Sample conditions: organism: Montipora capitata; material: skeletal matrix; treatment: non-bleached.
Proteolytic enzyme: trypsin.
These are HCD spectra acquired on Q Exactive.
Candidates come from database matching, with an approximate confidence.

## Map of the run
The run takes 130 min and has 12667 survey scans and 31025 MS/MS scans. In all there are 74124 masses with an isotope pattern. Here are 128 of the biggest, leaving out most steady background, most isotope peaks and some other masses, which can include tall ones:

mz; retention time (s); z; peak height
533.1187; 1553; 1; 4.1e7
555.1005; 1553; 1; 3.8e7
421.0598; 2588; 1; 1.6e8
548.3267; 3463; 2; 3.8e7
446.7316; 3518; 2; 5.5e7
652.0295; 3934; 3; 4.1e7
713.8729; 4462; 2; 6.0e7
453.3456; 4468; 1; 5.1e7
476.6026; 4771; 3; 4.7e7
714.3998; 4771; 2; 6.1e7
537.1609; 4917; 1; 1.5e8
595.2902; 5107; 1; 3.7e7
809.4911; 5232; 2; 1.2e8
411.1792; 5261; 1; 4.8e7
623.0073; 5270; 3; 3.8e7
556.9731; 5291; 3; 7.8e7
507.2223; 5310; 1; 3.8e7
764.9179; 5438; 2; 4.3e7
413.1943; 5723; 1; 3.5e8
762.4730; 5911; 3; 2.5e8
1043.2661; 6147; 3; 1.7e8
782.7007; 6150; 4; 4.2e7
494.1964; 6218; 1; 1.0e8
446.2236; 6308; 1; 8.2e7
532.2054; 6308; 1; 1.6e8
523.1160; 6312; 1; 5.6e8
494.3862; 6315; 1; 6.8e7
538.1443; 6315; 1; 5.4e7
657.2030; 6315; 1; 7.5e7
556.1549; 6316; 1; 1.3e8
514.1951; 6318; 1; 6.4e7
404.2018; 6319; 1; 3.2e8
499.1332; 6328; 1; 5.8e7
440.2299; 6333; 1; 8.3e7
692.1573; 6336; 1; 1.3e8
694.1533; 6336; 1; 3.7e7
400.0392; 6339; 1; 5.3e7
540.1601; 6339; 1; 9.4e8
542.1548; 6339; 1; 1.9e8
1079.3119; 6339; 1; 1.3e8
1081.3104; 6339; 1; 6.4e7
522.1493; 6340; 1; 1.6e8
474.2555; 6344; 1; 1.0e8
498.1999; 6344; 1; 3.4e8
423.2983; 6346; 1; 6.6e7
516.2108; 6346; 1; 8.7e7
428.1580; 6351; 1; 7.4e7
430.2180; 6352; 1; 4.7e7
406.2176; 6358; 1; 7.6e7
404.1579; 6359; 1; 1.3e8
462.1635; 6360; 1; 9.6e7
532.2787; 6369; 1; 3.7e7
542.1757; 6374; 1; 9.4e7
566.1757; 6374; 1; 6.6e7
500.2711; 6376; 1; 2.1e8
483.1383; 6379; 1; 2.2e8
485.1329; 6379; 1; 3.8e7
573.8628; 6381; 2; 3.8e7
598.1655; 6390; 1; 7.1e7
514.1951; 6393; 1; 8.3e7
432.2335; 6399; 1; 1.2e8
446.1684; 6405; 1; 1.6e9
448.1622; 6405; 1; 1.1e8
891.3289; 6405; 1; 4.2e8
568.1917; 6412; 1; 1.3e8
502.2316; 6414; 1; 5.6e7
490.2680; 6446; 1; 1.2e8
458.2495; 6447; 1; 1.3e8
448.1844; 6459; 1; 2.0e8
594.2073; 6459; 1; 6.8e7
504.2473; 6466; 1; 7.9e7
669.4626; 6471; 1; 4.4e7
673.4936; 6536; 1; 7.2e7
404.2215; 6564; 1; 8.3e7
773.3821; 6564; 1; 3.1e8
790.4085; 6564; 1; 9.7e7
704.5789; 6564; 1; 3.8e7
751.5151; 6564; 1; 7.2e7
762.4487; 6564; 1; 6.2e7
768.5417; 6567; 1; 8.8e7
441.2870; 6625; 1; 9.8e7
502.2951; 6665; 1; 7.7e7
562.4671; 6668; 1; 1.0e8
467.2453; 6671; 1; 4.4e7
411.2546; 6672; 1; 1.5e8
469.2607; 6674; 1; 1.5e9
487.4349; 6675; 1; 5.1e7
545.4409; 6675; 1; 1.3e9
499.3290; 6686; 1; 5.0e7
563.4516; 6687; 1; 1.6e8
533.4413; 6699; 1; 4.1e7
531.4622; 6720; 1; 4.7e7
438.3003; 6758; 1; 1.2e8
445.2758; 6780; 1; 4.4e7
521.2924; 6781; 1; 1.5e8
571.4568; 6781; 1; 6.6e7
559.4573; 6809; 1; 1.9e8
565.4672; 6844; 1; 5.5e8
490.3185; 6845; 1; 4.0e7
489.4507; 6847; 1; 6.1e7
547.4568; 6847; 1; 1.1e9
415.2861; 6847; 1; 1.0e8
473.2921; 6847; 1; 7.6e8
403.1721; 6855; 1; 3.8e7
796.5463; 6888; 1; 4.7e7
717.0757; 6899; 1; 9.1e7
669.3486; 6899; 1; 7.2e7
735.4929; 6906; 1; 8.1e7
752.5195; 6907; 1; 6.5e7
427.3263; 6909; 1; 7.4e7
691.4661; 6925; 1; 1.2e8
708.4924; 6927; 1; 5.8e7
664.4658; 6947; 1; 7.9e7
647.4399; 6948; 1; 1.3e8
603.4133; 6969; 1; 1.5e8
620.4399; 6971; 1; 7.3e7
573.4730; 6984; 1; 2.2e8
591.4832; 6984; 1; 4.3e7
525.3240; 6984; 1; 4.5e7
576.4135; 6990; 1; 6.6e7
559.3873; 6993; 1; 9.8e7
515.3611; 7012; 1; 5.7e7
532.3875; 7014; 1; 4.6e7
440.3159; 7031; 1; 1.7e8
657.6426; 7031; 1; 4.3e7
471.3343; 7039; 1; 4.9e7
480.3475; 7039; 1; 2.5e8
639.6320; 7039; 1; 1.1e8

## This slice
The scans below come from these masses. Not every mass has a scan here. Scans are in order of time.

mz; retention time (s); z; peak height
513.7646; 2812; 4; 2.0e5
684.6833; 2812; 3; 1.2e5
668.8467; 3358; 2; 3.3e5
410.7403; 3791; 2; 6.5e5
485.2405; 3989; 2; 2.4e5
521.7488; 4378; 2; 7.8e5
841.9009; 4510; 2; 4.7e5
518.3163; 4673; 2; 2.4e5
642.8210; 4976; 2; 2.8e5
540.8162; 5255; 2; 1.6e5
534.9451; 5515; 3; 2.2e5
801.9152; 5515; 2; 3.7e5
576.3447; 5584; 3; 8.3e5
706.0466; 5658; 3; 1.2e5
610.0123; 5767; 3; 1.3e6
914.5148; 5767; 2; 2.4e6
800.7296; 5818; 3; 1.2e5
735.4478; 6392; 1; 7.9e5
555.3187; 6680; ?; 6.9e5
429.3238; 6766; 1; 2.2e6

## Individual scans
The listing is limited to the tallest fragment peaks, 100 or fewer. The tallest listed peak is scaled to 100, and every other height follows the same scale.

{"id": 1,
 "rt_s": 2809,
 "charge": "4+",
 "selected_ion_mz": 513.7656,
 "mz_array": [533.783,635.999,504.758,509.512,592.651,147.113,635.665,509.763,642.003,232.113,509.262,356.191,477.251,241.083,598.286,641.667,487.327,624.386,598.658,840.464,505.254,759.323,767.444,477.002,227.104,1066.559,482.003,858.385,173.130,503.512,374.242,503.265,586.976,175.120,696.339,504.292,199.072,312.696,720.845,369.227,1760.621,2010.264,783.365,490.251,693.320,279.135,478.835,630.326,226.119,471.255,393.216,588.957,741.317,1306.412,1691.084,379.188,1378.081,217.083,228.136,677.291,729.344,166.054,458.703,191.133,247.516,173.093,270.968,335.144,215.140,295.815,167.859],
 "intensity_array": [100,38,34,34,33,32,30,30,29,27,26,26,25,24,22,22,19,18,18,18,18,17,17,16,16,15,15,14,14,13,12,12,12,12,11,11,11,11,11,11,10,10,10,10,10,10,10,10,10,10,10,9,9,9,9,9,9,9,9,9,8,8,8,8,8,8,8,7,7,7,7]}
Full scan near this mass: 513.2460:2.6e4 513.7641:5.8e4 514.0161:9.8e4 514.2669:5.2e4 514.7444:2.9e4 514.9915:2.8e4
Potential peptides:
1. [Acetyl]-SEENKEVKPESEHINLK (confidence 95%)
Marked peaks:
- 147.113: y1
- 374.242: y3
- 487.327: y4
- 624.386: y5
- 312.696: y5^2
- 840.464: y7
- 1066.559: y9
- 533.783: y9^2
- 356.191: y9^3
- 598.658: y15^3
- 641.667: y16^3
- 759.323: b6
- 858.385: b7
- 783.365: b13^2
- 598.286: b15^3
- 241.083: b2-18
- 741.317: b6-18
- 509.262: parent-18^4
- 509.512: parent-17^4
- 693.320: internal PESEHI
- 509.763: parent-17^4 13C
- 642.003: y16^3 13C

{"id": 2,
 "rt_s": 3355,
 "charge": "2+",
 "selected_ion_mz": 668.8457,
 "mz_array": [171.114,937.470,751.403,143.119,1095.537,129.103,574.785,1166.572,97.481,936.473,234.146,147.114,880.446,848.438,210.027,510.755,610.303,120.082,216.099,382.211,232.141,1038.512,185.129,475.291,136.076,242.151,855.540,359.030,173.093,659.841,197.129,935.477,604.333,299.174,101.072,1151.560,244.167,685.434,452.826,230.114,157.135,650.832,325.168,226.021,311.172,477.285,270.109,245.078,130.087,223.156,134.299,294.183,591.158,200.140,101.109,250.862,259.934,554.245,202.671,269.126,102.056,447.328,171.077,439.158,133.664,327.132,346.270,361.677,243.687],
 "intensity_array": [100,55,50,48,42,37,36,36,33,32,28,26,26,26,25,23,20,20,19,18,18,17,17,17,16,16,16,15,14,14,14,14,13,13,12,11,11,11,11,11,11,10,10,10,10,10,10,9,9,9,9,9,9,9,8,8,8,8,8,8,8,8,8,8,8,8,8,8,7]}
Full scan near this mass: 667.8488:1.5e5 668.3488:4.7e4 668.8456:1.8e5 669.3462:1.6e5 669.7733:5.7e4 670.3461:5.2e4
Potential peptides:
1. VAAGTGEFEAGISK (confidence 99%)
Marked peaks:
- 147.114: y1
- 234.146: y2
- 475.291: y5
- 604.333: y6
- 751.403: y7
- 880.446: y8
- 937.470: y9
- 1038.512: y10
- 1095.537: y11
- 1166.572: y12
- 171.114: b2
- 242.151: b3
- 299.174: b4
- 129.103: y1-18
- 130.087: y1-17
- 510.755: y10-18^2
- 574.785: y12-18^2
- 610.303: y13-18^2
- 382.211: b5-18
- 143.119: a2
- 659.841: parent-18^2
- 216.099: internal GTG
- 230.114: internal AGT
- 101.109: Imm-K
- 102.056: Imm-E
- 120.082: Imm-F

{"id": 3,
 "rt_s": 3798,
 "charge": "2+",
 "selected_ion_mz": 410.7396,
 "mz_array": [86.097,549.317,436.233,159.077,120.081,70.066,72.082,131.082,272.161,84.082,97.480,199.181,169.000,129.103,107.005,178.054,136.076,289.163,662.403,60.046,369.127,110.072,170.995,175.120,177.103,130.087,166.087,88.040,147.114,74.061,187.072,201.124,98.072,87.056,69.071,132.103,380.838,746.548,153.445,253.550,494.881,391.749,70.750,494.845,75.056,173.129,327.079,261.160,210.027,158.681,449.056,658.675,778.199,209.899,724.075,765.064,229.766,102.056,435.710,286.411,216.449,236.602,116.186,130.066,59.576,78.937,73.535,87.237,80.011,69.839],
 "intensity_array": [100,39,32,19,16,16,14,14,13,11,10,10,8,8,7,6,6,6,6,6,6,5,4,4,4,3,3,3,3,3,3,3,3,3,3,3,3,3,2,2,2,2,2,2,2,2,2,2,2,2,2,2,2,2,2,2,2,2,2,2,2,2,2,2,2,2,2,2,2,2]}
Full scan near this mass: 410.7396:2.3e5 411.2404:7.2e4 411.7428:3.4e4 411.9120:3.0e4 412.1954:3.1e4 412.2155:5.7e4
Potential peptides:
1. SAILFGGR (confidence 95%)
Marked peaks:
- 175.120: y1
- 289.163: y3
- 436.233: y4
- 549.317: y5
- 662.403: y6
- 159.077: b2
- 272.161: b3
- 60.046: a1
- 131.082: a2
- 261.160: internal LF
- 86.097: Imm-L/I
- 120.081: Imm-F

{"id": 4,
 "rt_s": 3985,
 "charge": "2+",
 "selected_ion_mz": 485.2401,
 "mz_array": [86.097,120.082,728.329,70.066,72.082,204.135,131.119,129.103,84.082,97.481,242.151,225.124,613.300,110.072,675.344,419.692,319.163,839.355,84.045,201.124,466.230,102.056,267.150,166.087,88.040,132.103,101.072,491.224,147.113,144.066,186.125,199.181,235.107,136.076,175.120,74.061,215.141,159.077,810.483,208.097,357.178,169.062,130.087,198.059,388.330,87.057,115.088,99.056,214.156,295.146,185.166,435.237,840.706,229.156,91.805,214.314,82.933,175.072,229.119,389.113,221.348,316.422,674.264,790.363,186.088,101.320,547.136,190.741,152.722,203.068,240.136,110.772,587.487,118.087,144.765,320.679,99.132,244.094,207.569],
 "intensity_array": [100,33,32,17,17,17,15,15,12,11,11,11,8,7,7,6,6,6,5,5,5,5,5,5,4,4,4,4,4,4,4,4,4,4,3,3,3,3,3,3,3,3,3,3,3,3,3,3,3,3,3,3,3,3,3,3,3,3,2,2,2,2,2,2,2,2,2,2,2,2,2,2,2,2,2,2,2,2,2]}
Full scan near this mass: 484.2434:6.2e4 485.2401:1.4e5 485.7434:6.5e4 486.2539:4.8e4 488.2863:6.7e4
Potential peptides:
1. LQDFFDGK (confidence 99%)
Marked peaks:
- 147.113: y1
- 204.135: y2
- 319.163: y3
- 466.230: y4
- 613.300: y5
- 728.329: y6
- 242.151: b2
- 357.178: b3
- 129.103: y1-18
- 130.087: y1-17
- 186.125: y2-18
- 839.355: y7-17
- 419.692: y7-18^2
- 225.124: b2-17
- 214.156: a2
- 244.094: internal QD
- 267.150: internal FF-28
- 295.146: internal FF
- 84.045: Imm-Q-17
- 84.082: Imm-K-17
- 86.097: Imm-L/I
- 88.040: Imm-D
- 101.072: Imm-Q
- 120.082: Imm-F

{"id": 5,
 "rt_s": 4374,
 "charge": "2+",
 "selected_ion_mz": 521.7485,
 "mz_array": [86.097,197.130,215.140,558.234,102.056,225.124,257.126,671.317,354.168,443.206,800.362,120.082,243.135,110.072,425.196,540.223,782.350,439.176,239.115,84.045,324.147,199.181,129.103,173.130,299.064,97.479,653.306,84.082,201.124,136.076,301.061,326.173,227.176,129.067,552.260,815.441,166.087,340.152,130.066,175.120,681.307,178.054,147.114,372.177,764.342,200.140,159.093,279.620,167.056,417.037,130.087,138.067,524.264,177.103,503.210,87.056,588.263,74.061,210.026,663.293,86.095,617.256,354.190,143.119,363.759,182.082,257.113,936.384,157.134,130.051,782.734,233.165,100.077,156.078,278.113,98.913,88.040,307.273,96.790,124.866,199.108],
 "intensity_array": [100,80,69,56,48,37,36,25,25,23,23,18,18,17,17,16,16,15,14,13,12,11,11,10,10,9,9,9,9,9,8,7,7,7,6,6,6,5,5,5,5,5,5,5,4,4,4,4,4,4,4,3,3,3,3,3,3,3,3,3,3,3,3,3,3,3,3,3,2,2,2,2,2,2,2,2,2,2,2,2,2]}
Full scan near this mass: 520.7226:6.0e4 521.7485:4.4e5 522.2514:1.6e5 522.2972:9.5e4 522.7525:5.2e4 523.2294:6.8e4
Potential peptides:
1. ELEIDWHT (confidence 99%)
Marked peaks:
- 257.126: y2
- 443.206: y3
- 558.234: y4
- 279.620: y4^2
- 671.317: y5
- 800.362: y6
- 243.135: b2
- 372.177: b3
- 239.115: y2-18
- 425.196: y3-18
- 540.223: y4-18
- 653.306: y5-18
- 782.350: y6-18
- 225.124: b2-18
- 354.168: b3-18
- 102.056: a1
- 215.140: a2
- 324.147: internal WH
- 439.176: internal DWH
- 552.260: internal IDWH
- 74.061: Imm-T
- 84.045: Imm-E-18
- 86.097: Imm-L/I
- 88.040: Imm-D
- 110.072: Imm-H
- 159.093: Imm-W

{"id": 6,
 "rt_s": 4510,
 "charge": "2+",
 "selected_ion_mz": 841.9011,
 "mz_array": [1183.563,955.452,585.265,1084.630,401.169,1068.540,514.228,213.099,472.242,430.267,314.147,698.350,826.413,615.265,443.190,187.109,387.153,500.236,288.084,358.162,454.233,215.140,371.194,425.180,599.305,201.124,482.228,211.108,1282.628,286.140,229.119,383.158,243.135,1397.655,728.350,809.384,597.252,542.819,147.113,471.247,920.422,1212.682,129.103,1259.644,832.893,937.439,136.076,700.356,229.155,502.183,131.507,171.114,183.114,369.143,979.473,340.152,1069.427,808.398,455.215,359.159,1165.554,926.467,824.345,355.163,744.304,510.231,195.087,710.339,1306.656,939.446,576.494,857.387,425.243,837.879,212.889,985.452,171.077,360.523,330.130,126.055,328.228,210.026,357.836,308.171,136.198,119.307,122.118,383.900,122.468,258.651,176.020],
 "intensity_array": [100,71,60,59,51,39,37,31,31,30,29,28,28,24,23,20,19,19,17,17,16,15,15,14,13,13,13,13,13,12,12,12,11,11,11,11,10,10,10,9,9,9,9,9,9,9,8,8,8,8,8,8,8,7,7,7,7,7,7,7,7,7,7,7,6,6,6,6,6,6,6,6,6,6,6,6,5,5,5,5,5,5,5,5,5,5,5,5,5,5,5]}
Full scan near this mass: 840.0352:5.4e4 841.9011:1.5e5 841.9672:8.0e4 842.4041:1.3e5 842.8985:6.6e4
Potential peptides:
1. LGDDVDLEQIAAETHG (confidence 99%)
Marked peaks:
- 213.099: y2
- 314.147: y3
- 443.190: y4
- 514.228: y5
- 585.265: y6
- 698.350: y7
- 826.413: y8
- 955.452: y9
- 1068.540: y10
- 1183.563: y11
- 1282.628: y12
- 1397.655: y13
- 171.114: b2
- 286.140: b3
- 401.169: b4
- 500.236: b5
- 615.265: b6
- 728.350: b7
- 857.387: b8
- 985.452: b9
- 195.087: y2-18
- 425.180: y4-18
- 808.398: y8-18
- 809.384: y8-17
- 937.439: y9-18
- 1165.554: y11-18
- 383.158: b4-18
- 482.228: b5-18
- 597.252: b6-18
- 710.339: b7-18
- 472.242: a5
- 700.356: a7
- 832.893: parent-18^2
- 201.124: internal DL-28
- 215.140: internal LE-28
- 229.119: internal DL
- 243.135: internal LE
- 288.084: internal GDD
- 330.130: internal DDV
- 340.152: internal DLE-18
- 358.162: internal DLE
- 371.194: internal LEQ
- 387.153: internal GDDV

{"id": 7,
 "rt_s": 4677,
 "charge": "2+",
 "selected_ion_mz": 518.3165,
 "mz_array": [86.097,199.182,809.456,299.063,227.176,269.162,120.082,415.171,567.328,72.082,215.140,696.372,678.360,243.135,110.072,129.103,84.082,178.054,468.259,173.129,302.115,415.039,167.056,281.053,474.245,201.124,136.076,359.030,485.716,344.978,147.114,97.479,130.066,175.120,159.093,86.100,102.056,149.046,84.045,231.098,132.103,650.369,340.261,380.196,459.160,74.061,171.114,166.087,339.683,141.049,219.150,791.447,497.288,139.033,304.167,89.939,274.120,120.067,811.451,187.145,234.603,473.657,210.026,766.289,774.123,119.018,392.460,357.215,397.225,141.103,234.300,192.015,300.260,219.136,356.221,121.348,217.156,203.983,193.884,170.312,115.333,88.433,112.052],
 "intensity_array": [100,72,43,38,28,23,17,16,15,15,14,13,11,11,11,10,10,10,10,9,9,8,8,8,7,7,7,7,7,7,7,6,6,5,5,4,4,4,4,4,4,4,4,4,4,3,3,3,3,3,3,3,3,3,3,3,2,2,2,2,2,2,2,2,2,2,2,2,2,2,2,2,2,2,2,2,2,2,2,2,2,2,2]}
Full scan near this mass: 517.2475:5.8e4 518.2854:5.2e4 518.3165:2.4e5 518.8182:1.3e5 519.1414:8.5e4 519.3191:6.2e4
Potential peptides:
1. LILEVAQHL (confidence 99%)
Marked peaks:
- 132.103: y1
- 269.162: y2
- 397.225: y3
- 468.259: y4
- 567.328: y5
- 696.372: y6
- 809.456: y7
- 227.176: b2
- 340.261: b3
- 380.196: y3-17
- 678.360: y6-18
- 339.683: y6-18^2
- 791.447: y7-18
- 199.182: a2
- 171.114: internal VA
- 215.140: internal LE-28
- 243.135: internal LE
- 356.221: internal ILE
- 72.082: Imm-V
- 84.045: Imm-E-18
- 86.097: Imm-L/I
- 102.056: Imm-E
- 110.072: Imm-H

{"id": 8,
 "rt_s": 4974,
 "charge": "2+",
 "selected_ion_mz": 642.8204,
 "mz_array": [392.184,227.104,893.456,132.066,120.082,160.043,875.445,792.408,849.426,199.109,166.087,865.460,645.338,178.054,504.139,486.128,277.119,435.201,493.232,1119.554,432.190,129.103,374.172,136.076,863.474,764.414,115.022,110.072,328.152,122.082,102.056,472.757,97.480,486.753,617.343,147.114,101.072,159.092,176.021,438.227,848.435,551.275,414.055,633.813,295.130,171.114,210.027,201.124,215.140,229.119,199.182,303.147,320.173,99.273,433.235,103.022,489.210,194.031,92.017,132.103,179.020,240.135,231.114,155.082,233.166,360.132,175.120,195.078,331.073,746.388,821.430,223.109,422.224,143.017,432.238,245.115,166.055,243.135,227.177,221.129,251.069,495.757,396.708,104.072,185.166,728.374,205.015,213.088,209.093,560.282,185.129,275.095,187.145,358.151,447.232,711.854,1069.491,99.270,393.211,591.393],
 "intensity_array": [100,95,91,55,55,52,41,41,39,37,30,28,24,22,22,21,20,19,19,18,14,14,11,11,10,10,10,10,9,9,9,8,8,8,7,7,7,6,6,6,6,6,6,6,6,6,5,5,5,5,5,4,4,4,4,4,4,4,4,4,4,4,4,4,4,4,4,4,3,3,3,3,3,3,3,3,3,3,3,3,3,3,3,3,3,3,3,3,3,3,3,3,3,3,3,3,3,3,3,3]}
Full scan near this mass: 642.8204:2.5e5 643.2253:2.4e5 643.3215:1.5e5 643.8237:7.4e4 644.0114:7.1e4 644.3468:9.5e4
Potential peptides:
1. YRDPLFTPEF (confidence 99%)
Marked peaks:
- 166.087: y1
- 295.130: y2
- 392.184: y3
- 493.232: y4
- 320.173: b2
- 435.201: b3
- 645.338: b5
- 792.408: b6
- 396.708: b6^2
- 893.456: b7
- 447.232: b7^2
- 495.757: b8^2
- 1119.554: b9
- 560.282: b9^2
- 277.119: y2-18
- 374.172: y3-18
- 303.147: b2-17
- 875.445: b7-18
- 438.227: b7-18^2
- 486.753: b8-18^2
- 551.275: b9-18^2
- 617.343: a5
- 764.414: a6
- 865.460: a7
- 633.813: parent-18^2
- 171.114: internal TP-28
- 199.109: internal TP
- 209.093: internal PE-18
- 213.088: internal DP
- 227.104: internal PE
- 328.152: internal TPE
- 102.056: Imm-E
- 120.082: Imm-F
- 136.076: Imm-Y

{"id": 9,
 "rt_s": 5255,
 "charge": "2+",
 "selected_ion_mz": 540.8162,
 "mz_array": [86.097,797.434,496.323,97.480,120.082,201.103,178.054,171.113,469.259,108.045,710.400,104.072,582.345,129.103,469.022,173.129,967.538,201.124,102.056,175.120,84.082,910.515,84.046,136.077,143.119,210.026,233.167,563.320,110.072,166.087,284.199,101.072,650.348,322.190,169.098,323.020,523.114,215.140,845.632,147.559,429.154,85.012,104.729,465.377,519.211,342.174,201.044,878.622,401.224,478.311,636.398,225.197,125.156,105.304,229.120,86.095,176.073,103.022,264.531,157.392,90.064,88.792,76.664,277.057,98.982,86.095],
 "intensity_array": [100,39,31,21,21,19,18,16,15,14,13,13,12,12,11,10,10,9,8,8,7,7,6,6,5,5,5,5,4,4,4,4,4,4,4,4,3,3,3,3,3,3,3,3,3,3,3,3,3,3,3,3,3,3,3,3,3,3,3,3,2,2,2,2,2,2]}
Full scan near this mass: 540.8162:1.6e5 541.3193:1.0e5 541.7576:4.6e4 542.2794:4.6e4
Potential peptides:
1. LGLSQIFFR (confidence 99%)
Marked peaks:
- 175.120: y1
- 322.190: y2
- 469.259: y3
- 582.345: y4
- 710.400: y5
- 797.434: y6
- 910.515: y7
- 967.538: y8
- 171.113: b2
- 284.199: b3
- 86.097: a1
- 143.119: a2
- 173.129: internal LS-28
- 201.124: internal LS
- 84.046: Imm-Q-17
- 86.095: Imm-L/I
- 101.072: Imm-Q
- 120.082: Imm-F

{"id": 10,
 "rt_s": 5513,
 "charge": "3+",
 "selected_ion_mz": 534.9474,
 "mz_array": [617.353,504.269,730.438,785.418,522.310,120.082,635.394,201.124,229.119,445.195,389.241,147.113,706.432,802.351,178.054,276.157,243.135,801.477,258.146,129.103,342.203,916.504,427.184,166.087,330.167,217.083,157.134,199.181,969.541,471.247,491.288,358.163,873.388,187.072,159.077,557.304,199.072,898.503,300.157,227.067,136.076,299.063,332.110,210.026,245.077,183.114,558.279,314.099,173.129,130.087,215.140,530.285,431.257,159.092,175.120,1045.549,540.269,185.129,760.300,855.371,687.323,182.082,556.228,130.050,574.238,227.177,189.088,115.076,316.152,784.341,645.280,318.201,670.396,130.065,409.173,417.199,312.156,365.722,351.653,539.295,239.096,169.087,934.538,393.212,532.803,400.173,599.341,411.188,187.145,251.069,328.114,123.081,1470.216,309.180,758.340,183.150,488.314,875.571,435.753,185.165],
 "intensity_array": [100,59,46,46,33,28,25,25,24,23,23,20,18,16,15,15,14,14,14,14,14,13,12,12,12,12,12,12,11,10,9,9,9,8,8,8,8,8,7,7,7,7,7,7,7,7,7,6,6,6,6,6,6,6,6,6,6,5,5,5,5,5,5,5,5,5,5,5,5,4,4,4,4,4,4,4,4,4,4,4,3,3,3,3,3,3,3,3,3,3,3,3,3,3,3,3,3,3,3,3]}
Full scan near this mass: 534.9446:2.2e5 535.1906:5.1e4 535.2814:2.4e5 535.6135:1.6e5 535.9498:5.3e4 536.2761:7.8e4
Potential peptides:
1. LN[Deamidated]SELEDALIDLEK (confidence 90%)
Marked peaks:
- 147.113: y1
- 276.157: y2
- 389.241: y3
- 504.269: y4
- 617.353: y5
- 309.180: y5^2
- 730.438: y6
- 365.722: y6^2
- 801.477: y7
- 916.504: y8
- 1045.549: y9
- 229.119: b2
- 316.152: b3
- 445.195: b4
- 558.279: b5
- 687.323: b6
- 802.351: b7
- 873.388: b8
- 129.103: y1-18
- 130.087: y1-17
- 258.146: y2-18
- 599.341: y5-18
- 427.184: b4-18
- 540.269: b5-18
- 784.341: b7-18
- 855.371: b8-18
- 201.124: a2
- 417.199: a4
- 530.285: a5
- 157.134: internal AL-28
- 159.077: internal DA-28
- 185.129: internal AL
- 187.072: internal DA
- 189.088: internal SE-28
- 199.072: internal SE-18
- 199.181: internal LI-28
- 215.140: internal EL-28
- 217.083: internal SE
- 227.067: internal ED-18
- 227.177: internal LI
- 243.135: internal EL
- 245.077: internal ED
- 300.157: internal DAL
- 312.156: internal SEL-18
- 314.099: internal N[Deamidated]SE-18
- 330.167: internal SEL
- 332.110: internal N[Deamidated]SE
- 342.203: internal LID
- 358.163: internal LED
- 471.247: internal IDLE

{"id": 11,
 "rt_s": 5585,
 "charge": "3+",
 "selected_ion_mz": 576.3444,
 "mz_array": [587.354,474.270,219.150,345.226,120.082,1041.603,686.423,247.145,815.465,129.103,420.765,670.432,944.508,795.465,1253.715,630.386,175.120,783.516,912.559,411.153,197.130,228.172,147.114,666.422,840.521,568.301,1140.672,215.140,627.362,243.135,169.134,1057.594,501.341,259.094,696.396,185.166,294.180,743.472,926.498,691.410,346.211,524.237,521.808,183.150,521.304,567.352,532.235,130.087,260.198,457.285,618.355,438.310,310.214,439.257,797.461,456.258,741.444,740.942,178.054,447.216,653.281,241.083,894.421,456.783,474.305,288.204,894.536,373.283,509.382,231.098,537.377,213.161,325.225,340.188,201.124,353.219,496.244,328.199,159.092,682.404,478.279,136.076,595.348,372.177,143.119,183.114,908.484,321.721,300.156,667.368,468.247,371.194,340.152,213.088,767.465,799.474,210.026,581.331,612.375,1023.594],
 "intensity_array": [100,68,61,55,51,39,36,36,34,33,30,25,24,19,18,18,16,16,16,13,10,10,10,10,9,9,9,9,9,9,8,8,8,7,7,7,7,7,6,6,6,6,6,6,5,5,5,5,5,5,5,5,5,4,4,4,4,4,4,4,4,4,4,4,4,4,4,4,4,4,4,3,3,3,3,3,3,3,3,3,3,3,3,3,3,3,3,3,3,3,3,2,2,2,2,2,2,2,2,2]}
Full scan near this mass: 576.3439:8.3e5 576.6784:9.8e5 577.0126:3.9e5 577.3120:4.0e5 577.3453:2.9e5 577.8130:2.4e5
Potential peptides:
1. YPLQLVVVEVKAPGSK (confidence 90%)
Marked peaks:
- 147.114: y1
- 587.354: y6
- 294.180: y6^2
- 686.423: y7
- 815.465: y8
- 912.559: b8
- 1041.603: b9
- 1140.672: b10
- 129.103: y1-18
- 130.087: y1-17
- 371.194: y4-17
- 797.461: y8-18
- 1023.594: b9-18
- 346.211: a3
- 136.076: Imm-Y

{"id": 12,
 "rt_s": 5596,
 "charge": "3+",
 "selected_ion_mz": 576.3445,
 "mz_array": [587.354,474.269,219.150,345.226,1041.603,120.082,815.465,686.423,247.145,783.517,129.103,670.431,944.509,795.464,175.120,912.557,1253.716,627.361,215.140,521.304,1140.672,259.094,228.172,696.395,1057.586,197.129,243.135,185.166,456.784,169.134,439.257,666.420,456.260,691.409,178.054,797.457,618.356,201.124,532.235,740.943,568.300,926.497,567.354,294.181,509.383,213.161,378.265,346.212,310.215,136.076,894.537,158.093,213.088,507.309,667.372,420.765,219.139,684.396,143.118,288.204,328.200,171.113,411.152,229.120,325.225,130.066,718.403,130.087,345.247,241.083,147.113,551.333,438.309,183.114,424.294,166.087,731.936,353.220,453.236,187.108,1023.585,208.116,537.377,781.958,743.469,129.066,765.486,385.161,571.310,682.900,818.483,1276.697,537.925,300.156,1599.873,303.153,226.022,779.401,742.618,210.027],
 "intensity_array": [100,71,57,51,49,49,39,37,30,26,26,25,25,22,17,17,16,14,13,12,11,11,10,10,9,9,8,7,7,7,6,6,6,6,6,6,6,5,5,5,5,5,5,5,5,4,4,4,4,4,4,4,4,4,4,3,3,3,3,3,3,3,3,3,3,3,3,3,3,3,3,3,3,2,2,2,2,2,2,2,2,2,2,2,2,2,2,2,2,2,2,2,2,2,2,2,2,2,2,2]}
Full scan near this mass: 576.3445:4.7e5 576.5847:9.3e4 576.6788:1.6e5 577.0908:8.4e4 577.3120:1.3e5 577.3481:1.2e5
The same precursor as scan 11 and at about the same time. Shared peaks include that scan's b8, b9, b10, y1, y6, y6^2, y7 and y8.
Potential peptides:
1. YPLQLVVVEVKAPGSK (confidence 80%)
Marked peaks:
- 147.113: y1
- 587.354: y6
- 294.181: y6^2
- 686.423: y7
- 815.465: y8
- 507.309: y10^2
- 912.557: b8
- 1041.603: b9
- 1140.672: b10
- 129.103: y1-18
- 130.087: y1-17
- 797.457: y8-18
- 1023.585: b9-18
- 781.958: b15-18^2
- 346.212: a3
- 136.076: Imm-Y

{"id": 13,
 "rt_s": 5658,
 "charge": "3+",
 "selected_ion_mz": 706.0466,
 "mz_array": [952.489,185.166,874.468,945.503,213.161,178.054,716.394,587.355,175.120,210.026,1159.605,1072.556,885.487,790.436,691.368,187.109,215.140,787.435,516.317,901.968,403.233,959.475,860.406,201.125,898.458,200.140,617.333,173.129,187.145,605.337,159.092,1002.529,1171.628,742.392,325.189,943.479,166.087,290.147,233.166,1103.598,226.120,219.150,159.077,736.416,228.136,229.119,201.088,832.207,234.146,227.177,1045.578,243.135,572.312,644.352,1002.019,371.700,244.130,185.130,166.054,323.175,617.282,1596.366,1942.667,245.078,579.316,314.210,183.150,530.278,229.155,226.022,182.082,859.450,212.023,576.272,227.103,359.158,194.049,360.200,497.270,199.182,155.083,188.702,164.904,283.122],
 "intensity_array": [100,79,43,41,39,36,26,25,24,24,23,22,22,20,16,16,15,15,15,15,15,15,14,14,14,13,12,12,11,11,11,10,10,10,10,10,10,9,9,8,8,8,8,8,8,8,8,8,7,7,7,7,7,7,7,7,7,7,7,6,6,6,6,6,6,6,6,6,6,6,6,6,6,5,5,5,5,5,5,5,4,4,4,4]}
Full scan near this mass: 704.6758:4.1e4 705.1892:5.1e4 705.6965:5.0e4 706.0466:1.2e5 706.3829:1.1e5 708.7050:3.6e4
Potential peptides:
1. LVTSDELAKDVASAEALLDR (confidence 99%)
Marked peaks:
- 175.120: y1
- 290.147: y2
- 403.233: y3
- 516.317: y4
- 587.355: y5
- 716.394: y6
- 787.435: y7
- 874.468: y8
- 945.503: y9
- 1159.605: y11
- 644.352: y12^2
- 736.416: y14^2
- 901.968: y17^2
- 952.489: y18^2
- 1002.019: y19^2
- 213.161: b2
- 314.210: b3
- 1072.556: b10
- 1171.628: b11
- 943.479: y18-18^2
- 185.166: a2
- 159.077: internal AS
- 173.129: internal VT-28
- 185.130: internal LA
- 199.182: internal LL-28
- 200.140: internal AK
- 201.088: internal AE
- 201.125: internal VT
- 215.140: internal EL-28
- 227.177: internal LL
- 229.119: internal LD
- 243.135: internal EL
- 244.130: internal KD
- 245.078: internal DE
- 359.158: internal ASAE
- 1002.529: y19^2 13C

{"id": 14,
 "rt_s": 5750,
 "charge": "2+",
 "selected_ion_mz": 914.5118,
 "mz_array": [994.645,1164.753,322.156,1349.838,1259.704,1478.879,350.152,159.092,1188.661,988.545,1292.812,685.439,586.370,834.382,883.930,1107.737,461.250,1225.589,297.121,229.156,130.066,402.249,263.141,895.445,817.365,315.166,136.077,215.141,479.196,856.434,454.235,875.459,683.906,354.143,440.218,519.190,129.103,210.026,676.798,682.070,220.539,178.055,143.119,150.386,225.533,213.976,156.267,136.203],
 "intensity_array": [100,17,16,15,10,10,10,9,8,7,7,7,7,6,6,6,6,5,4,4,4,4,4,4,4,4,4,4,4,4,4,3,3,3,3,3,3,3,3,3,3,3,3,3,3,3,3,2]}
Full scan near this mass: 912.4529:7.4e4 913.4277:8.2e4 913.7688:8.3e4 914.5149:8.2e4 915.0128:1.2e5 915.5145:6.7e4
Potential peptides:
1. WYEGQGIPVVIIAVAGR (confidence 98%)
Marked peaks:
- 402.249: y4
- 586.370: y6
- 994.645: y10
- 1107.737: y11
- 1164.753: y12
- 1292.812: y13
- 1349.838: y14
- 1478.879: y15
- 350.152: b2
- 479.196: b3
- 834.382: b7
- 322.156: a2
- 136.077: Imm-Y
- 159.092: Imm-W

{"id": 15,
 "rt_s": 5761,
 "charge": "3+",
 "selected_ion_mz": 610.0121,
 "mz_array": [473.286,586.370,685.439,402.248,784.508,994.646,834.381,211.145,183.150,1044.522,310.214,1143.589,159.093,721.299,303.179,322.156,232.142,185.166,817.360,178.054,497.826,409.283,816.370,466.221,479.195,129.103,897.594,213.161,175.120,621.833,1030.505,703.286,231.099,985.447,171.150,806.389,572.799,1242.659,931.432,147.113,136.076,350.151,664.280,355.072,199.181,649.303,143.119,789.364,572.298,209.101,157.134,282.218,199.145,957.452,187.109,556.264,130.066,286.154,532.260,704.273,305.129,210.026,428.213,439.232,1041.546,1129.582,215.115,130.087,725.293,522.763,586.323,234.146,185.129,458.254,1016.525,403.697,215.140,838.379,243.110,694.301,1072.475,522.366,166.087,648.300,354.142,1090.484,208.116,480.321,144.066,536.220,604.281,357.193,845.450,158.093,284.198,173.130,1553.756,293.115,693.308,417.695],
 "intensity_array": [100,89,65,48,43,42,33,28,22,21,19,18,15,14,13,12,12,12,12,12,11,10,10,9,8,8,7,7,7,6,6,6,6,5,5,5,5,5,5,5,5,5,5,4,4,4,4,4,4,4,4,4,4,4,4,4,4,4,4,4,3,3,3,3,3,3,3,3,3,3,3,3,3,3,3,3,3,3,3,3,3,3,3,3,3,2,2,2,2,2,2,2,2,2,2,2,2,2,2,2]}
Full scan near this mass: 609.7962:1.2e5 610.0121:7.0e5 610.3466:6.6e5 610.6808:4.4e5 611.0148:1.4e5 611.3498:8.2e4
The same neutral mass as scan 14, in a different charge state and at about the same time. Recurring here: that scan's b2, b3, b7, y4, y6 and y10.
Potential peptides:
1. WYEGQGIPVVIIAVAGR (confidence 99%)
Marked peaks:
- 175.120: y1
- 232.142: y2
- 303.179: y3
- 402.248: y4
- 473.286: y5
- 586.370: y6
- 897.594: y9
- 994.646: y10
- 497.826: y10^2
- 350.151: b2
- 479.195: b3
- 536.220: b4
- 664.280: b5
- 721.299: b6
- 834.381: b7
- 931.432: b8
- 1030.505: b9
- 1129.582: b10
- 1242.659: b11
- 158.093: y1-17
- 215.115: y2-17
- 286.154: y3-17
- 703.286: b6-18
- 704.273: b6-17
- 816.370: b7-18
- 817.360: b7-17
- 322.156: a2
- 693.308: a6
- 806.389: a7
- 157.134: internal IA-28
- 171.150: internal VV-28
- 183.150: internal IP-28
- 185.129: internal IA
- 185.166: internal VI-28
- 199.145: internal VV
- 211.145: internal IP
- 213.161: internal VI
- 243.110: internal GQG
- 284.198: internal IAV
- 293.115: internal YE
- 310.214: internal IPV
- 409.283: internal IPVV
- 522.366: internal PVVII
- 136.076: Imm-Y
- 159.093: Imm-W

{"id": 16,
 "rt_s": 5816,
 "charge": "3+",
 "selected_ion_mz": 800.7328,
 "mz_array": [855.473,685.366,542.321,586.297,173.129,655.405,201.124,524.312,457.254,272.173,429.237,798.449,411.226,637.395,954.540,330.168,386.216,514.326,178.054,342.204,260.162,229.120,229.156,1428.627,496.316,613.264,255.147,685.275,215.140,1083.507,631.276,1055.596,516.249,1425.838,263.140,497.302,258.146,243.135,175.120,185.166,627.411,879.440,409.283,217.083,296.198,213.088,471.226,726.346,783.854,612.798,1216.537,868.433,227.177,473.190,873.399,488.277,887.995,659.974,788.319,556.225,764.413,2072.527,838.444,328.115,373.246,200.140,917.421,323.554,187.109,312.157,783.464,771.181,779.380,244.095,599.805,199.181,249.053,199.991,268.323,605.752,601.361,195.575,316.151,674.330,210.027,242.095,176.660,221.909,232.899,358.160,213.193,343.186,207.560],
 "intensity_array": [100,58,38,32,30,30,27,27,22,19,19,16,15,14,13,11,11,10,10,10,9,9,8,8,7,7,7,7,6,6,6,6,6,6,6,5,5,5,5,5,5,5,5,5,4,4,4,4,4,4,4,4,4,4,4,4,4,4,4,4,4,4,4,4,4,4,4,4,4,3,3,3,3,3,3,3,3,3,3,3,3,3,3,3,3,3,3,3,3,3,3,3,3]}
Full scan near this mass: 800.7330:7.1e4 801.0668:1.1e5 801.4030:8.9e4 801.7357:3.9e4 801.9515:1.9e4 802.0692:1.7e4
Potential peptides:
1. SIEWDLEDLDETVGIVEANPR (confidence 90%)
Marked peaks:
- 175.120: y1
- 272.173: y2
- 386.216: y3
- 457.254: y4
- 586.297: y5
- 685.366: y6
- 343.186: y6^2
- 798.449: y7
- 855.473: y8
- 954.540: y9
- 1055.596: y10
- 201.124: b2
- 330.168: b3
- 516.249: b4
- 631.276: b5
- 873.399: b7
- 1216.537: b10
- 255.147: y2-17
- 838.444: y8-17
- 312.157: b3-18
- 613.264: b5-18
- 726.346: b6-18
- 1083.507: b9-18
- 1428.627: b12-18
- 173.129: a2
- 215.140: internal IE-28
- 229.120: internal DL
- 243.135: internal IE
- 258.146: internal TVG
- 342.204: internal IVE
- 358.160: internal DLE
- 473.190: internal DLED

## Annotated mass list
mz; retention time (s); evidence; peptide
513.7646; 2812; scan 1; [Acetyl]-SEENKEVKPESEHINLK
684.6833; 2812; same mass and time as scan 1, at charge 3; [Acetyl]-SEENKEVKPESEHINLK
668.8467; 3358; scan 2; VAAGTGEFEAGISK
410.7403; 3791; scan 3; SAILFGGR
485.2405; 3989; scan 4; LQDFFDGK
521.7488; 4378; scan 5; ELEIDWHT
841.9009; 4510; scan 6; LGDDVDLEQIAAETHG
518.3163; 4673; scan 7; LILEVAQHL
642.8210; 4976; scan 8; YRDPLFTPEF
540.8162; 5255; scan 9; LGLSQIFFR
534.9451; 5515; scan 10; LN[Deamidated]SELEDALIDLEK
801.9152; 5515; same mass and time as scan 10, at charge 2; LN[Deamidated]SELEDALIDLEK
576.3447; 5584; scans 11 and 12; YPLQLVVVEVKAPGSK
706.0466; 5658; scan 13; LVTSDELAKDVASAEALLDR
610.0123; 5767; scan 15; WYEGQGIPVVIIAVAGR
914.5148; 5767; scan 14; WYEGQGIPVVIIAVAGR
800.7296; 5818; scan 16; SIEWDLEDLDETVGIVEANPR
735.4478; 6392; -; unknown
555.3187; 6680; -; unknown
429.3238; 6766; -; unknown